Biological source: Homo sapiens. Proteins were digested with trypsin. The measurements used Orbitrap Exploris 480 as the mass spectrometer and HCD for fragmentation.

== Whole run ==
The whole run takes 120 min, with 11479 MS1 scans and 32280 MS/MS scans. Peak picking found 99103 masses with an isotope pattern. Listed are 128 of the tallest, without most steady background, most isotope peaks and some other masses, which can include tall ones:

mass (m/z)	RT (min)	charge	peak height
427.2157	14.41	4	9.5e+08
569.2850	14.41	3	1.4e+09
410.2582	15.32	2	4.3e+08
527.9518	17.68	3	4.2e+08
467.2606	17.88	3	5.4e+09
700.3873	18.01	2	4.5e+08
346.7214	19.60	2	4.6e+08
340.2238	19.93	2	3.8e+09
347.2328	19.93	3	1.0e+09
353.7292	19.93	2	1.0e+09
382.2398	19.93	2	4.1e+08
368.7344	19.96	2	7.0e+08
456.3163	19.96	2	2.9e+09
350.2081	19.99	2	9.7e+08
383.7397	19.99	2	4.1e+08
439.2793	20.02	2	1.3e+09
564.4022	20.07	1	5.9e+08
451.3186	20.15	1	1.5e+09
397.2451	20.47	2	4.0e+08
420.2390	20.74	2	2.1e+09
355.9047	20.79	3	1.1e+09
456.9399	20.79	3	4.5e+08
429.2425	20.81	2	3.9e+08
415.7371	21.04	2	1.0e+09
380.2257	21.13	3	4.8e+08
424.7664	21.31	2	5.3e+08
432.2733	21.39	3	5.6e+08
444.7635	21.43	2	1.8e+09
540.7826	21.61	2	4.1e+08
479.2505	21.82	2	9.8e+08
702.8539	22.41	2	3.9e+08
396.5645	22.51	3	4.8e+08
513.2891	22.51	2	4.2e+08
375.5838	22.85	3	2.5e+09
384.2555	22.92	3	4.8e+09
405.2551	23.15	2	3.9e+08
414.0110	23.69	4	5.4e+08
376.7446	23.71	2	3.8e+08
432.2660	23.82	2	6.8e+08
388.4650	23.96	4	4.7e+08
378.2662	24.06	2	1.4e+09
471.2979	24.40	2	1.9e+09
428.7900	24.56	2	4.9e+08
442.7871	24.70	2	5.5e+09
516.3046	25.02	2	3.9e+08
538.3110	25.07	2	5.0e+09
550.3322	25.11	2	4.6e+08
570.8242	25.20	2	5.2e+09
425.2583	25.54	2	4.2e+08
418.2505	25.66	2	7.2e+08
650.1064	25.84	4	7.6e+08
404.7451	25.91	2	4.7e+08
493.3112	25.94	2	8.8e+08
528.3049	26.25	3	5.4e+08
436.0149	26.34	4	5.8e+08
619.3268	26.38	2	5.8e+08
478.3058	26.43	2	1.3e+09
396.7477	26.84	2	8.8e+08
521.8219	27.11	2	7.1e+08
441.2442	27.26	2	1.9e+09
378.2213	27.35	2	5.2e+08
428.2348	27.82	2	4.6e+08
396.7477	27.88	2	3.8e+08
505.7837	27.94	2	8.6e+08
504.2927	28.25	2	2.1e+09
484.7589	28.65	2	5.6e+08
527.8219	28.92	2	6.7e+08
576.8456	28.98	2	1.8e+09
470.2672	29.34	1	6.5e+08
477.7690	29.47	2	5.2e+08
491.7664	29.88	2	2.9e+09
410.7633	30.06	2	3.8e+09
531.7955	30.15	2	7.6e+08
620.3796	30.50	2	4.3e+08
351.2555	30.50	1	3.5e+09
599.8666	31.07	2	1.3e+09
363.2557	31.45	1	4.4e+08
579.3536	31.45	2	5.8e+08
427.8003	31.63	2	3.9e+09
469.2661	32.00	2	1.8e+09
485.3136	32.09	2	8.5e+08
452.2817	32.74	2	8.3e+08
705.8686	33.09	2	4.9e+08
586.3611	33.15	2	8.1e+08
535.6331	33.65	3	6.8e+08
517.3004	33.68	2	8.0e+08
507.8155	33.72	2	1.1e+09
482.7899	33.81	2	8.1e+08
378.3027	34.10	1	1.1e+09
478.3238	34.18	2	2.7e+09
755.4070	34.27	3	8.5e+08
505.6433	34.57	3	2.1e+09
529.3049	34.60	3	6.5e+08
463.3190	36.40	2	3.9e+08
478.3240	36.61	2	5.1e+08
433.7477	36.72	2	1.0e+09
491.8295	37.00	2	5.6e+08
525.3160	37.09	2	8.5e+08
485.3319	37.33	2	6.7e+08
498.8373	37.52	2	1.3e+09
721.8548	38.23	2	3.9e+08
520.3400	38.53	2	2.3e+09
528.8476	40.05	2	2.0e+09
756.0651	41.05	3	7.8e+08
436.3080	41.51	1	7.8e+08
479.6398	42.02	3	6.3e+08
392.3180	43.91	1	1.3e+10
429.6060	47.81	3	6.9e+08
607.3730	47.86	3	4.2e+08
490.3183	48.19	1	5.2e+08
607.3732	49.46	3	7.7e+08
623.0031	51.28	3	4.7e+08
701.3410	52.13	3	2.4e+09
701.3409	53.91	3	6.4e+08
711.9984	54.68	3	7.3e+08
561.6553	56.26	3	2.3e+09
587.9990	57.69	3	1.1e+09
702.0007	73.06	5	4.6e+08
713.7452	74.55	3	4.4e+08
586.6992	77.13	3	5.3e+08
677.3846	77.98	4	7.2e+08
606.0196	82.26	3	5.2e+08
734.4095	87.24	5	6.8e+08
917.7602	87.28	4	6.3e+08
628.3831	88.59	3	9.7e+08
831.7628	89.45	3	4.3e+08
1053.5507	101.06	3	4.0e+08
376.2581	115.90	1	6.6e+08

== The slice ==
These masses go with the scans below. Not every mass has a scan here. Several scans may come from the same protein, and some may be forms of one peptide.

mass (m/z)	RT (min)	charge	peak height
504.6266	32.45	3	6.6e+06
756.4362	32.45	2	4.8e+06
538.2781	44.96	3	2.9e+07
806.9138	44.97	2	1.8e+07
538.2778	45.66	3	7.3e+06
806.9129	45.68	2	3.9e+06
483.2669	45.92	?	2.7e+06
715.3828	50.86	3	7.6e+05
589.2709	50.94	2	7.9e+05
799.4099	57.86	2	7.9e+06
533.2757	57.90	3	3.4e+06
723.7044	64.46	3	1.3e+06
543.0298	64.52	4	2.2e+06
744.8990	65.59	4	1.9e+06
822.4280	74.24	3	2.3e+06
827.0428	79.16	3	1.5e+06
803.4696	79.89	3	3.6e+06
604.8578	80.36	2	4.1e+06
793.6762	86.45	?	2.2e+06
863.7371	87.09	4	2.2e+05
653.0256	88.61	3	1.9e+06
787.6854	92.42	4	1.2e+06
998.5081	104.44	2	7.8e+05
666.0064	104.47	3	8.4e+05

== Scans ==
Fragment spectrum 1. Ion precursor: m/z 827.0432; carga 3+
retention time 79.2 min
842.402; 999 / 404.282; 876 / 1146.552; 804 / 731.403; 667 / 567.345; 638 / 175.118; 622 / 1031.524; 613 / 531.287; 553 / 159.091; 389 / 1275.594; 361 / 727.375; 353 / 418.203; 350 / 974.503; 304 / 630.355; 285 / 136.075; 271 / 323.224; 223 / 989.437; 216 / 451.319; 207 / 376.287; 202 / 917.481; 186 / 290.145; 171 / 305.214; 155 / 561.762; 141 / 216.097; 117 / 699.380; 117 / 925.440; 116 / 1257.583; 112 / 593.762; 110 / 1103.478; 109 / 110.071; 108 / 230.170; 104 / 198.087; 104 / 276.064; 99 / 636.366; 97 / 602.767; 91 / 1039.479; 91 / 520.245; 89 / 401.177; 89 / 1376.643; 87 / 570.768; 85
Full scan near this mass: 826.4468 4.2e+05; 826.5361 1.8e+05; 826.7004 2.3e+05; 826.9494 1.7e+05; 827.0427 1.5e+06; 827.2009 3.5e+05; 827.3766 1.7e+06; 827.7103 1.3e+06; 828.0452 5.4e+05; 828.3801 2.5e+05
Interpreted peaks: Imm-Y (136.075); Imm-W (159.091); y1+ (175.118); int NT-H2O (198.087); int NT (216.097); int C[+57.0215]D (276.064); y2+ (290.145); intact tag (305.214); a1+ (376.287); y3-NH3+ (401.177); b1+ (404.282); y3+ (418.203); y4+ (531.287); b2+ (567.345); y5+ (630.355); a3+ (699.380); b3+ (727.375); y6+ (731.403); b4+ (842.402); y7+ (917.481); b5-CH4SO+ (925.440); y8+ (974.503); b5+ (989.437); y9+ (1031.524); b6-CH4SO+ (1039.479); b6+ (1103.478); y10+ (1146.552); y11-H2O+ (1257.583); y11+ (1275.594); y12+ (1376.643)
Suggested sequence: [+304.2071]-VYC[+57.0215]DM[+15.9949]NTEN[+0.9840]GGWTVIQN[+0.9840]R
Estimated confidence: high, 99%
From: Fibrinogen beta chain (FGB, P02675)

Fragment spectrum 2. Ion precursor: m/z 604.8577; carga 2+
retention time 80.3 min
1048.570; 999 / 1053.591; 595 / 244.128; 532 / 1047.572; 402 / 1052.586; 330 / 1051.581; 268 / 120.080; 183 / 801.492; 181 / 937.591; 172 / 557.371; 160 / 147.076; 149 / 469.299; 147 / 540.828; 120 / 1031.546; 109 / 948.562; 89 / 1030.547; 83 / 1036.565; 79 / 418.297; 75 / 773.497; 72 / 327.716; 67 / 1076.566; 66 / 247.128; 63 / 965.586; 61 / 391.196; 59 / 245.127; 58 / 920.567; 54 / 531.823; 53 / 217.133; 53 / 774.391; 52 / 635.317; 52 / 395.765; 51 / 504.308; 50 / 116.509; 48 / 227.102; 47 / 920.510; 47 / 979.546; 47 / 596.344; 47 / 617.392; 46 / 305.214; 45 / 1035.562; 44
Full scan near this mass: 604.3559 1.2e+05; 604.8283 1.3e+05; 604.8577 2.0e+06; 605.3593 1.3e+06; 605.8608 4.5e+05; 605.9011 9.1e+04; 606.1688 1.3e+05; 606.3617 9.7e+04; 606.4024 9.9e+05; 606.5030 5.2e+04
Interpreted peaks: Imm-F (120.080); y1+ (147.076); y2-NH3+ (227.102); y2+ (244.128); intact tag (305.214); y3+ (391.196); b1+ (418.297); b6++ (531.823); b2-NH3+ (557.371); precursor-NH3++ (596.344); y5+ (635.317); y6-NH3+ (774.391); b4-NH3+ (801.492); a5+ (937.591); b5-NH3+ (948.562); b5+ (965.586)
Suggested sequence: [+304.2071]-IRPFFPQ
Estimated confidence: high, 98%
From: Fibrinogen beta chain (FGB, P02675)

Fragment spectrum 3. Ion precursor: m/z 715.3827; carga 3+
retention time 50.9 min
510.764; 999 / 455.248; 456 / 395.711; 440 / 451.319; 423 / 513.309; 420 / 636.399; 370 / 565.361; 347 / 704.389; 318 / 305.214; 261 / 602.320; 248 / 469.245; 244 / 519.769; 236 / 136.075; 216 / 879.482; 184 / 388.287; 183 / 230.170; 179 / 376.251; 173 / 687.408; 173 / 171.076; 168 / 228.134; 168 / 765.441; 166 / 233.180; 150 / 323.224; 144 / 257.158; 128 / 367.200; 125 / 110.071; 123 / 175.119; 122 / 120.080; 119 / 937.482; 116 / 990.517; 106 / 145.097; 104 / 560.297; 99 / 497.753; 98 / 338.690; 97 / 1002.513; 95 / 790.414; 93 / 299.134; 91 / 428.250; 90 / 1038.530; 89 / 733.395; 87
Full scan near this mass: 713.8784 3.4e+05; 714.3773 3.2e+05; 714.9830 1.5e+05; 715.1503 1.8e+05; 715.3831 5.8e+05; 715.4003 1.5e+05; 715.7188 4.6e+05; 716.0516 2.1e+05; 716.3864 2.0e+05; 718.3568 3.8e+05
Interpreted peaks: Imm-H (110.071); Imm-F (120.080); Imm-Y (136.075); int VQ (228.134); b2++ (257.158); intact tag (305.214); b3++ (338.690); b4++ (367.200); b1+ (376.251); b5++ (395.711); y1+ (451.319); b6++ (469.245); b7-H2O++ (510.764); b2+ (513.309); b7++ (519.769); b8-H2O++ (560.297); y2+ (565.361); y3+ (636.399); b4+ (733.395); y4+ (765.441); b5+ (790.414); y5+ (879.482); b6+ (937.482); y6-NH3+ (990.517); b7+ (1038.530)
Suggested sequence: [+304.2071]-AHYGGFTVQNEANK[+304.2071]
Estimated confidence: high, 99%
From: Fibrinogen beta chain (FGB, P02675)

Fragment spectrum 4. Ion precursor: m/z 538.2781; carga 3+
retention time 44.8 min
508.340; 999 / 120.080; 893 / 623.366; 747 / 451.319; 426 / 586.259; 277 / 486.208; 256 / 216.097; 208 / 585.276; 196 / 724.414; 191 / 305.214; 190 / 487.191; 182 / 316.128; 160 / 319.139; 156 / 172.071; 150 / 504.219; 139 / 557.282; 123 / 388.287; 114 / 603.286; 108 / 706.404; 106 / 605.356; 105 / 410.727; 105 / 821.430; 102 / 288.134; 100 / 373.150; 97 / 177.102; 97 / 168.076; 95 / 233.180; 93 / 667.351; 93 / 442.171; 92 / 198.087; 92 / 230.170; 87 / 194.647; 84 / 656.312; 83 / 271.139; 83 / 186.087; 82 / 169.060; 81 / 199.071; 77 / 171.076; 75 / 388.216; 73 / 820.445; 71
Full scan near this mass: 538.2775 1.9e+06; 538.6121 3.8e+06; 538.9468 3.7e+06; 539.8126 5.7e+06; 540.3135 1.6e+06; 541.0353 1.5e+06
Interpreted peaks: Imm-F (120.080); b2-H2O+ (168.076); b2-NH3+ (169.060); int GN (172.071); b2+ (186.087); int TN-H2O (198.087); int TN (216.097); int GNV (271.139); intact tag (305.214); b3-NH3+ (316.128); int FGN (319.139); b4-NH3+ (373.150); y5-H2O++ (410.727); y1+ (451.319); b5-H2O+ (486.208); b5-NH3+ (487.191); b5+ (504.219); y2+ (508.340); b6-H2O+ (585.276); b6-NH3+ (586.259); b6+ (603.286); y3-H2O+ (605.356); y3+ (623.366); b7-H2O+ (656.312); y4-H2O+ (706.404); y4+ (724.414); y5-H2O+ (820.445); y5-NH3+ (821.430)
Suggested sequence: QGFGNVATNTDGK[+304.2071]
Estimated confidence: high, 99%
From: Fibrinogen beta chain (FGB, P02675)

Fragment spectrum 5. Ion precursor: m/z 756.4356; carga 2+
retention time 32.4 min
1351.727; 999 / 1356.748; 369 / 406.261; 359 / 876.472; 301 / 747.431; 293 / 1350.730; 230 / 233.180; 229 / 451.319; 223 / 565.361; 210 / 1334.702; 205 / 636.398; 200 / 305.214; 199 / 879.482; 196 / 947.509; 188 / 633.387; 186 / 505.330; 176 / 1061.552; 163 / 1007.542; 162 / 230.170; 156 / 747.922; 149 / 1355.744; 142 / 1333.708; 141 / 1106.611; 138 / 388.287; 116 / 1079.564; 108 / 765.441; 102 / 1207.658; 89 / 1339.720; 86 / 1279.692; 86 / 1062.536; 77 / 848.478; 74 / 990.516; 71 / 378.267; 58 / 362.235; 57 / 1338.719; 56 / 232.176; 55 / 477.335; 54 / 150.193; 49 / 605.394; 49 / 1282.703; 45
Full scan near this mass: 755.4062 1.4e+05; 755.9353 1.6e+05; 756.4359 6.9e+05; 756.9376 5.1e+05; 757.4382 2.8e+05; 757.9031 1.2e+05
Against scan 3, the neutral mass is about 632.27 Da lighter. The peaks in common include that scan's y1+, y2+, y3+, y4+ and y5+. Moved by the same mass: scan 3's b7+ to 406.261 (b1+ here).
Interpreted peaks: intact tag (305.214); a1+ (378.267); b1+ (406.261); y1+ (451.319); a2+ (477.335); b2+ (505.330); y2+ (565.361); a3+ (605.394); b3+ (633.387); y3+ (636.398); b4+ (747.431); precursor-NH3++ (747.922); y4+ (765.441); a5+ (848.478); b5+ (876.472); y5+ (879.482); b6+ (947.509); y6-NH3+ (990.516); y6+ (1007.542); b7+ (1061.552); y7+ (1106.611)
Suggested sequence: [+304.2071]-TVQNEANK[+304.2071]
Estimated confidence: high, 99%
From: Fibrinogen beta chain (FGB, P02675)

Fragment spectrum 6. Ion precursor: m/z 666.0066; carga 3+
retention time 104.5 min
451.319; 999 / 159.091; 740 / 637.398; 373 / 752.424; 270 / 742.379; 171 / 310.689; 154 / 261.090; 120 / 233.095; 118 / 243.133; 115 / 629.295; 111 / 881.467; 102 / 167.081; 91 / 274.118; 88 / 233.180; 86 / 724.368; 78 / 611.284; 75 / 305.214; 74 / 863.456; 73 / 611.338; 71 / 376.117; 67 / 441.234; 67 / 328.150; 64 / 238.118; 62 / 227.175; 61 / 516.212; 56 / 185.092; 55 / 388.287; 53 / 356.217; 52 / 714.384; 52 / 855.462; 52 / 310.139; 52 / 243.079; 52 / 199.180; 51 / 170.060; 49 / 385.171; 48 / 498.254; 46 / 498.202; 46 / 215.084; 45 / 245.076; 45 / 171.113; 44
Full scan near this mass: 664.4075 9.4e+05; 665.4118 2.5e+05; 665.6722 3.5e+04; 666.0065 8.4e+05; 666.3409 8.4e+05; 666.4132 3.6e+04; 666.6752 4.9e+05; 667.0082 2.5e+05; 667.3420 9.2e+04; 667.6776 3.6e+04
Interpreted peaks: Imm-W (159.091); int LL-CO (199.180); int LL (227.175); int EM-CO (233.095); int EM-H2O (243.079); int EL (243.133); int ED (245.076); int EM (261.090); intact tag (305.214); int PTE-H2O (310.139); y2-NH3++ (310.689); int PTE (328.150); int ELL (356.217); int MED (376.117); int GPTE (385.171); y4++ (441.234); y1+ (451.319); b5-H2O+ (498.202); b5+ (516.212); b6-H2O+ (611.284); b6+ (629.295); y2+ (637.398); a7+ (714.384); b7-H2O+ (724.368); b7+ (742.379); y3+ (752.424); b8+ (855.462); y4-H2O+ (863.456); y4+ (881.467)
Suggested sequence: MGPTELLIEMEDWK[+304.2071]
Estimated confidence: high, 99%
From: Fibrinogen beta chain (FGB, P02675)

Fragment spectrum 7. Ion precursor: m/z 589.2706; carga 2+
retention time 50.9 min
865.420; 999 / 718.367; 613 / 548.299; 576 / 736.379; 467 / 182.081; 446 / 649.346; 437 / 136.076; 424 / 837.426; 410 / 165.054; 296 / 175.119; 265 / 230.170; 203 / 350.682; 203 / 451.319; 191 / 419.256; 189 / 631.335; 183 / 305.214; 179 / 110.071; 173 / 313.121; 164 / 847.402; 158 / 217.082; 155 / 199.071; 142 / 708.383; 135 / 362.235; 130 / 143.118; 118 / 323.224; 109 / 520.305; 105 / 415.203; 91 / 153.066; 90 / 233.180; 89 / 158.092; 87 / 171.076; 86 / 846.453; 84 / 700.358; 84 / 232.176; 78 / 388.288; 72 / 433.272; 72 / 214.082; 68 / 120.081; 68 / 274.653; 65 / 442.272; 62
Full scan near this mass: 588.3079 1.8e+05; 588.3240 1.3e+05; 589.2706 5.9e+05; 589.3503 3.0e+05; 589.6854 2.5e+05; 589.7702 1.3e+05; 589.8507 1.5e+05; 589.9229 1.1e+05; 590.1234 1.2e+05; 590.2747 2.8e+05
Interpreted peaks: Imm-Y (136.076); y1+ (182.081); int SE-H2O (199.071); int SE (217.082); intact tag (305.214); y2+ (313.121); b1+ (362.235); b2+ (419.256); a3+ (520.305); b3+ (548.299); b4-H2O+ (631.335); b4+ (649.346); a5+ (708.383); b5-H2O+ (718.367); b5+ (736.379); a6+ (837.426); b6-H2O+ (847.402); b6+ (865.420)
Suggested sequence: [+304.2071]-GGETSEMY
Estimated confidence: high, 99%
From: Fibrinogen beta chain (FGB, P02675)

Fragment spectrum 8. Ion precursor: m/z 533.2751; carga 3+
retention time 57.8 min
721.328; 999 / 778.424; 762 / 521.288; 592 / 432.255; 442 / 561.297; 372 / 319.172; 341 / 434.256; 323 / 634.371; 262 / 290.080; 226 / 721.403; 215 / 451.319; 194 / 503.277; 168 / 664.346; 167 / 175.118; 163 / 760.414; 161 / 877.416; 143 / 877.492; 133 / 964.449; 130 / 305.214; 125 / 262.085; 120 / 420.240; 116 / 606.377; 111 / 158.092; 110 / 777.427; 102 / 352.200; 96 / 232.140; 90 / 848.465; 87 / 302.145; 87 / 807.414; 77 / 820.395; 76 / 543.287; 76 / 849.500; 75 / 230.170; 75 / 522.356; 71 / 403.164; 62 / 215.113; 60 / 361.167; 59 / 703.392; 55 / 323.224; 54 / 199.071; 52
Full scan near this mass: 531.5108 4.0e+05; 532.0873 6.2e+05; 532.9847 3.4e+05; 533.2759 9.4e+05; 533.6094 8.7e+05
Interpreted peaks: y1-NH3+ (158.092); y1+ (175.118); y2-NH3+ (215.113); y2+ (232.140); int C[+57.0215]E-CO (262.085); int C[+57.0215]E (290.080); y3-NH3+ (302.145); intact tag (305.214); y3+ (319.172); y6++ (361.167); int C[+57.0215]EI (403.164); y4+ (432.255); b1+ (434.256); b2-H2O+ (503.277); b2+ (521.288); y5-H2O+ (543.287); y5+ (561.297); a3+ (606.377); b3+ (634.371); b4-H2O+ (703.392); y6+ (721.328); b4+ (721.403); b5-H2O+ (760.414); b5+ (778.424); y7+ (820.395); a6+ (849.500); y8+ (877.416); b6+ (877.492); y9+ (964.449)
Suggested sequence: [+304.2071]-ESLSGVC[+57.0215]EISGR
Estimated confidence: high, 99%
From: Defensin alpha 5 (DEFA5, Q01523)

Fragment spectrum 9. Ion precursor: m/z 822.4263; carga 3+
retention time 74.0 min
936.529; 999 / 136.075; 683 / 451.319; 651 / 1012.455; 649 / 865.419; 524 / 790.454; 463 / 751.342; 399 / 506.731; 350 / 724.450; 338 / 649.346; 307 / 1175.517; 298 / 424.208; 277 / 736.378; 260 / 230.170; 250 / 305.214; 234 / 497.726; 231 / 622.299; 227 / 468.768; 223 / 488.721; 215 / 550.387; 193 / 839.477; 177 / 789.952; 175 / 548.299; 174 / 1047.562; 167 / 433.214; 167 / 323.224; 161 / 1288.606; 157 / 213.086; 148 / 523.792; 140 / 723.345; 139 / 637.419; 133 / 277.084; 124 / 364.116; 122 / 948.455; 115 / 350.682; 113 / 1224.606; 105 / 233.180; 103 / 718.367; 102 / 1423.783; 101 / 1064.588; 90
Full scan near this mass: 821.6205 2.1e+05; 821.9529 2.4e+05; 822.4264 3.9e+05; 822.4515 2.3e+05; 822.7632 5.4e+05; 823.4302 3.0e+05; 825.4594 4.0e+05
Against scan 7, the neutral mass is about 1287.73 Da heavier. The peaks in common include that scan's b3+, b4+, b5+ and b6+.
Interpreted peaks: Imm-Y (136.075); int PD (213.086); int EM[+15.9949] (277.084); intact tag (305.214); int SEM[+15.9949] (364.116); y1+ (451.319); y6++ (468.768); y7-H2O++ (523.792); b3+ (548.299); y2+ (550.387); y3+ (637.419); b4+ (649.346); b5-H2O+ (718.367); y4+ (724.450); b5+ (736.378); y5+ (839.477); b6+ (865.419); y6+ (936.529); b7-CH4SO+ (948.455); b7+ (1012.455); y7-NH3+ (1047.562); y7+ (1064.588); b8+ (1175.517); b9-CH4SO+ (1224.606); b9+ (1288.606)
Suggested sequence: [+304.2071]-GGETSEM[+15.9949]YLIQPDSSVK[+304.2071]
Estimated confidence: high, 99%
From: Fibrinogen beta chain (FGB, P02675)

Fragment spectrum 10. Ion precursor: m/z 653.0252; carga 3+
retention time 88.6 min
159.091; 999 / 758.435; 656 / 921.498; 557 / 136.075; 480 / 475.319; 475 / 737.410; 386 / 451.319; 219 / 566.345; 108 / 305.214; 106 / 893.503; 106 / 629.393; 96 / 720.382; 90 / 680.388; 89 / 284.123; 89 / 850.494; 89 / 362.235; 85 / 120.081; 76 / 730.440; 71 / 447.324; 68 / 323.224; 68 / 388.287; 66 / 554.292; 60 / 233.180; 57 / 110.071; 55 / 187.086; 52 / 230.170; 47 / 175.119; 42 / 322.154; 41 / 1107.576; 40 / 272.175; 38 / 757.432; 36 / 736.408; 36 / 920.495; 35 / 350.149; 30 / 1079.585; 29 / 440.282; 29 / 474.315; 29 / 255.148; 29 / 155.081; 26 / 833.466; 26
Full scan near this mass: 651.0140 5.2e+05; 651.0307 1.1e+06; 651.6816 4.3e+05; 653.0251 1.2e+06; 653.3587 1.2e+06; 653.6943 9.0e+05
Interpreted peaks: Imm-Y (136.075); int PG (155.081); Imm-W (159.091); int PGE (284.123); intact tag (305.214); int YW-CO (322.154); int YW (350.149); b1+ (362.235); a2+ (447.324); y1+ (451.319); b2+ (475.319); y2+ (566.345); b4+ (629.393); y3+ (680.388); y4-NH3+ (720.382); a5+ (730.440); y4+ (737.410); b5+ (758.435); y5-NH3+ (833.466); y5+ (850.494); a6+ (893.503); b6+ (921.498); a7+ (1079.585); b7+ (1107.576)
Suggested sequence: [+304.2071]-GLPGEYWLGNDK[+304.2071]
Estimated confidence: high, 99%
From: Fibrinogen beta chain (FGB, P02675)

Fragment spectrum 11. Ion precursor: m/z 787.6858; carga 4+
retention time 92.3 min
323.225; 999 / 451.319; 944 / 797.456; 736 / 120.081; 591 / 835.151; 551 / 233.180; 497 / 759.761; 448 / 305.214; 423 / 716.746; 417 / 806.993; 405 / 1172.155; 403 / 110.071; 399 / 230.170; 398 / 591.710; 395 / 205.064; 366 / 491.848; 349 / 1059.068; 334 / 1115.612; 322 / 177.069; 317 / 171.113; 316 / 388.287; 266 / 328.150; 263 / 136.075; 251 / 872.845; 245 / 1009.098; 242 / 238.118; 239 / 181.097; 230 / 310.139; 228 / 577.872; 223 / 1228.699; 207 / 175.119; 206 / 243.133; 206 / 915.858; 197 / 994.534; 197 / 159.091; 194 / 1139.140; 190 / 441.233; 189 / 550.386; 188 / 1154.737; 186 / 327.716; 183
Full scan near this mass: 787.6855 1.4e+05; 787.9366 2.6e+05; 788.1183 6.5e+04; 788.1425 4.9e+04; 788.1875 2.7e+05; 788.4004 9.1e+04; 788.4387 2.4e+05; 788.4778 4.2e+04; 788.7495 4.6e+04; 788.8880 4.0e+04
Interpreted peaks: Imm-W (159.091); a2+ (177.069); b2+ (205.064); b3-CH4SO+ (238.118); int EL (243.133); intact tag (305.214); int PTE-H2O (310.139); int PTE (328.150); int PTEL (441.233); y1+ (451.319); y3++ (491.848); y2+ (550.386); y5++ (577.872); y7+++ (591.710); y10+++ (716.746); y11+++ (759.761); y12+++ (797.456); y13+++ (835.151); y14+++ (872.845); y15+++ (915.858); y9++ (1009.098); y11++ (1139.140); y5+ (1154.737)
Suggested sequence: M[+15.9949]GPTELLIEMEDWK[+304.2071]GDK[+304.2071]VK[+304.2071]
Estimated confidence: fairly high, 90%
Also possible: MGP[+15.9949]TELLIEMEDWK[+304.2071]GDK[+304.2071]VK[+304.2071] (very low, 5%)
From: Fibrinogen beta chain (FGB, P02675)

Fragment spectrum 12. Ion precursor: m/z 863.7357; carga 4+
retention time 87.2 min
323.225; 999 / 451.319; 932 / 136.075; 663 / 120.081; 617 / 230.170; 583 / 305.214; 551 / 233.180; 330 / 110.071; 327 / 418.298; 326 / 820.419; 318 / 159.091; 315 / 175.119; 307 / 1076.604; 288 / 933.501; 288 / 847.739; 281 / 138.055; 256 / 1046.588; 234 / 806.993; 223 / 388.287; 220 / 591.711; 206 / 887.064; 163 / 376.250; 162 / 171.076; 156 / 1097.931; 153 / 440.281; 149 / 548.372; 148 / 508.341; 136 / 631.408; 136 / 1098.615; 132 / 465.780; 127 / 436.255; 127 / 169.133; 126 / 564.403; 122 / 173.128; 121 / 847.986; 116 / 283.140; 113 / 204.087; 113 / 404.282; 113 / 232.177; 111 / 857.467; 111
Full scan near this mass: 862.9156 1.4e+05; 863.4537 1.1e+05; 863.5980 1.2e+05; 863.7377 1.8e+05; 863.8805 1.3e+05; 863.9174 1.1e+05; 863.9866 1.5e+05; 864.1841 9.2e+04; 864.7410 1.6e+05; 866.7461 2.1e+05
Interpreted peaks: Imm-W (159.091); intact tag (305.214); b1+ (436.255); y1+ (451.319); y7+++ (591.711); b5+ (820.419); precursor-CH4SO++++ (847.739); precursor-CH4SO++++ isotope (847.986); y7++ (887.064); b6+ (933.501); b7+ (1046.588)
Suggested sequence: [+304.2071]-MGPTELLIEM[+15.9949]EDWK[+304.2071]GDK[+304.2071]VK[+304.2071]
Estimated confidence: fairly high, 90%
From: Fibrinogen beta chain (FGB, P02675)

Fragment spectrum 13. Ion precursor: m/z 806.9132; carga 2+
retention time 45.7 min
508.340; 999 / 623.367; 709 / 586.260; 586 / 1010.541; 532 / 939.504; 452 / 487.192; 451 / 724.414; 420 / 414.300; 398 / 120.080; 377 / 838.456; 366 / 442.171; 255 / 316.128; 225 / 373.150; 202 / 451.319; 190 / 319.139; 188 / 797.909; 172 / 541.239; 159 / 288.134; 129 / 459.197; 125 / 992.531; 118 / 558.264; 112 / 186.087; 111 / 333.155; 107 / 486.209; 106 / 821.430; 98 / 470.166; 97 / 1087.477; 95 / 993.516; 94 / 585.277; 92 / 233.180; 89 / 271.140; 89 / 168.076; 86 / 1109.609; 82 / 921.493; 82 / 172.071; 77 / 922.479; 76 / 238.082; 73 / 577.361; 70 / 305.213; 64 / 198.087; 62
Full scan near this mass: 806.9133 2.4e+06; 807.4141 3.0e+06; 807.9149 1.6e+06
Same neutral mass as scan 4, at another charge. Recurring here: that scan's b2+, y1+, y2+, y3+ and y4+.
Interpreted peaks: Imm-F (120.080); b2-H2O+ (168.076); int GN (172.071); b2+ (186.087); int GNV (271.140); intact tag (305.213); b3-NH3+ (316.128); int FGN (319.139); b3+ (333.155); b4-NH3+ (373.150); y1+ (451.319); b5-H2O+ (486.209); b5-NH3+ (487.192); y2+ (508.340); b6-H2O+ (585.277); b6-NH3+ (586.260); y3+ (623.367); y4+ (724.414); precursor-H2O++ (797.909); y5-NH3+ (821.430); y5+ (838.456); y6-H2O+ (921.493); y6-NH3+ (922.479); y6+ (939.504); y7-H2O+ (992.531); y7-NH3+ (993.516); y7+ (1010.541); b11-H2O+ (1087.477); y8+ (1109.609)
Suggested sequence: QGFGNVATNTDGK[+304.2071]
Estimated confidence: high, 99%
From: Fibrinogen beta chain (FGB, P02675)

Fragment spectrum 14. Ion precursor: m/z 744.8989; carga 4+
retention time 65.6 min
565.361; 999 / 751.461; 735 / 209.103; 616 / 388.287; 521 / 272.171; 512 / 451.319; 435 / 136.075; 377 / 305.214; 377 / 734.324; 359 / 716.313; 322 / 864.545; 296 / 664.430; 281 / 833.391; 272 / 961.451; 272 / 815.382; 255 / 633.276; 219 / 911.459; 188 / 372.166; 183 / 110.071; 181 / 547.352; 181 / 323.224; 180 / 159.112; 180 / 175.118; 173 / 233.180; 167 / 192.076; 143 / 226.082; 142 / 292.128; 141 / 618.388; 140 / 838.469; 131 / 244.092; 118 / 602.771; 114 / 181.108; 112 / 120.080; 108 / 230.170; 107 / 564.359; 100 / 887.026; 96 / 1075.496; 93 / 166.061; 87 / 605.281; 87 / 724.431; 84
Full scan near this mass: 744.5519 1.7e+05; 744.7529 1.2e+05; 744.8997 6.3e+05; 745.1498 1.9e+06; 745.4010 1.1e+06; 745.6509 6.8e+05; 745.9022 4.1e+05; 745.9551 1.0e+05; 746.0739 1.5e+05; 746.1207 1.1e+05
Interpreted peaks: Imm-H (110.071); Imm-F (120.080); Imm-Y (136.075); a2+ (181.108); b2+ (209.103); int NE-H2O (226.082); int NE (244.092); int YQ (292.128); intact tag (305.214); b3+ (372.166); y1+ (451.319); y2-H2O+ (547.352); y2+ (565.361); b11++ (602.771); a6+ (605.281); int ANK[+304.2071] (618.388); b6+ (633.276); y3+ (664.430); b7-H2O+ (716.313); int K[+304.2071]YQ (724.431); b7+ (734.324); y4+ (751.461); b8-H2O+ (815.382); b8+ (833.391); int NK[+304.2071]YQ (838.469); y5+ (864.545); y10++ (887.026); b14++ (911.459); b9+ (961.451); b10+ (1075.496)
Suggested sequence: AHYGGFTVQNEANK[+304.2071]YQISVNK[+304.2071]
Estimated confidence: high, 99%
From: Fibrinogen beta chain (FGB, P02675)

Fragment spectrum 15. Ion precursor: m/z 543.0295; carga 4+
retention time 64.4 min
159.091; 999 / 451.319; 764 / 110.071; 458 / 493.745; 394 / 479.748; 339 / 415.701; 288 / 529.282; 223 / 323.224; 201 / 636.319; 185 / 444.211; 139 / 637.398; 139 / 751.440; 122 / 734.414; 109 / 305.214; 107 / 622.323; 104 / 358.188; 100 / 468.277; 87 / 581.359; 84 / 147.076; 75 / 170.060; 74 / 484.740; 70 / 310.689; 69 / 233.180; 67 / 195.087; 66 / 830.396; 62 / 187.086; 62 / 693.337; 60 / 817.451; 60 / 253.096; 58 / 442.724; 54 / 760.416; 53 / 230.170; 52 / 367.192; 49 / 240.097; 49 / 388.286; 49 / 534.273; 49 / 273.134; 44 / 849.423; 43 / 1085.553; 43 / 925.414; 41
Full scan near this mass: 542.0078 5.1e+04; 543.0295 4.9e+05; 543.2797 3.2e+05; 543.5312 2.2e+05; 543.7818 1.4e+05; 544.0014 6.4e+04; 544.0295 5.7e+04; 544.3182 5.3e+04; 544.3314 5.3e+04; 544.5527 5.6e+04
Interpreted peaks: Imm-H (110.071); Imm-W (159.091); intact tag (305.214); y2-NH3++ (310.689); b4++ (358.188); b5++ (415.701); b6++ (444.211); y1+ (451.319); b7-H2O++ (484.740); b7++ (493.745); b8-H2O++ (534.273); b9++ (636.319); y2+ (637.398); y3-NH3+ (734.414); y3+ (751.440); b5+ (830.396); b8+ (1085.553)
Suggested sequence: [+304.2071]-HGTDDGVVWM[+15.9949]NWK[+304.2071]
Estimated confidence: high, 99%
From: Fibrinogen beta chain (FGB, P02675)

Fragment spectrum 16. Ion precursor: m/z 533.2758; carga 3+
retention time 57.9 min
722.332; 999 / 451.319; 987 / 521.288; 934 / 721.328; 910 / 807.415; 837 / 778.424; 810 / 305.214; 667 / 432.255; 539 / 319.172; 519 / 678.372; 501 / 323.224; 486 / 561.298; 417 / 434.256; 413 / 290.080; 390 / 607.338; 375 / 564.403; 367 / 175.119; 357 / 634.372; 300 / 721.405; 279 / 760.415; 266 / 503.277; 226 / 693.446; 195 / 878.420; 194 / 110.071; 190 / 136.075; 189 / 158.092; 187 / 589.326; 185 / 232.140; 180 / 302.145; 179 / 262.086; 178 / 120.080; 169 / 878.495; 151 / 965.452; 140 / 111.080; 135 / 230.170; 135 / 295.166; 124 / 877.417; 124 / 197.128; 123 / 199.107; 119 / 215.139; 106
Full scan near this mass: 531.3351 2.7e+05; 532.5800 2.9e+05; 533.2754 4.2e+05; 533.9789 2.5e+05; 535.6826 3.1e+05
The same precursor as scan 8 and at about the same time. Recurring here: scan 8's b5+, y1+, y2+, y3+, y4+, y5+, y6+ and y8+.
Interpreted peaks: y1-NH3+ (158.092); y1+ (175.119); y2+ (232.140); int C[+57.0215]E-CO (262.086); int C[+57.0215]E (290.080); y3-NH3+ (302.145); intact tag (305.214); y3+ (319.172); y4+ (432.255); b1+ (434.256); b2-H2O+ (503.277); b2+ (521.288); y5+ (561.298); b3+ (634.372); y6+ (721.328); b4+ (721.405); b5-H2O+ (760.415); b5+ (778.424); y8+ (877.417)
Suggested sequence: [+304.2071]-ESLSGVC[+57.0215]EISGR
Estimated confidence: high, 99%
From: Defensin alpha 5 (DEFA5, Q01523)

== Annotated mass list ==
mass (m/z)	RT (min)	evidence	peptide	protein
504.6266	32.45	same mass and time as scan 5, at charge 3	[+304.2071]-TVQNEANK[+304.2071]	FGB
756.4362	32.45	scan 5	[+304.2071]-TVQNEANK[+304.2071]	FGB
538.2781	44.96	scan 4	QGFGNVATNTDGK[+304.2071]	FGB
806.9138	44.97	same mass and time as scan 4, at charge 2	QGFGNVATNTDGK[+304.2071]	FGB
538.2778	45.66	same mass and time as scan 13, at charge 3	QGFGNVATNTDGK[+304.2071]	FGB
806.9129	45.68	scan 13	QGFGNVATNTDGK[+304.2071]	FGB
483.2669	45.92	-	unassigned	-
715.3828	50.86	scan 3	[+304.2071]-AHYGGFTVQNEANK[+304.2071]	FGB
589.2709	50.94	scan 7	[+304.2071]-GGETSEMY	FGB
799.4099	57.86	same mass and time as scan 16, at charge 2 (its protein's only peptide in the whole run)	[+304.2071]-ESLSGVC[+57.0215]EISGR	DEFA5 (rests on one peptide)
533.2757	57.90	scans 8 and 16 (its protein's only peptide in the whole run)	[+304.2071]-ESLSGVC[+57.0215]EISGR	DEFA5 (rests on one peptide)
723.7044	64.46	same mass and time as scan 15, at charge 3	[+304.2071]-HGTDDGVVWM[+15.9949]NWK[+304.2071]	FGB
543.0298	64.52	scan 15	[+304.2071]-HGTDDGVVWM[+15.9949]NWK[+304.2071]	FGB
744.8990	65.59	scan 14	AHYGGFTVQNEANK[+304.2071]YQISVNK[+304.2071]	FGB
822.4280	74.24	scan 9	[+304.2071]-GGETSEM[+15.9949]YLIQPDSSVK[+304.2071]	FGB
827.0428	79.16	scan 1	[+304.2071]-VYC[+57.0215]DM[+15.9949]NTEN[+0.9840]GGWTVIQN[+0.9840]R	FGB
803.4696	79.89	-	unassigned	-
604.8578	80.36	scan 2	[+304.2071]-IRPFFPQ	FGB
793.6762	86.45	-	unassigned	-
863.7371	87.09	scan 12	[+304.2071]-MGPTELLIEM[+15.9949]EDWK[+304.2071]GDK[+304.2071]VK[+304.2071]	FGB
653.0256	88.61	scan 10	[+304.2071]-GLPGEYWLGNDK[+304.2071]	FGB
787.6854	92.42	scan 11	M[+15.9949]GPTELLIEMEDWK[+304.2071]GDK[+304.2071]VK[+304.2071] (site uncertain)	FGB
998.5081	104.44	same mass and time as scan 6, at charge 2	MGPTELLIEMEDWK[+304.2071]	FGB
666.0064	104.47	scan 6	MGPTELLIEMEDWK[+304.2071]	FGB

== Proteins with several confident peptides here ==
- Scans 1, 2, 3, 4, 5, 6, 7, 9, 10, 11, 12, 13, 14 and 15: 12 peptides of Fibrinogen beta chain (FGB, P02675). These scans cover residues 248-264, 268-285, 301-313, 317-328, 335-374, 459-471 and 484-490 of its 491 residues.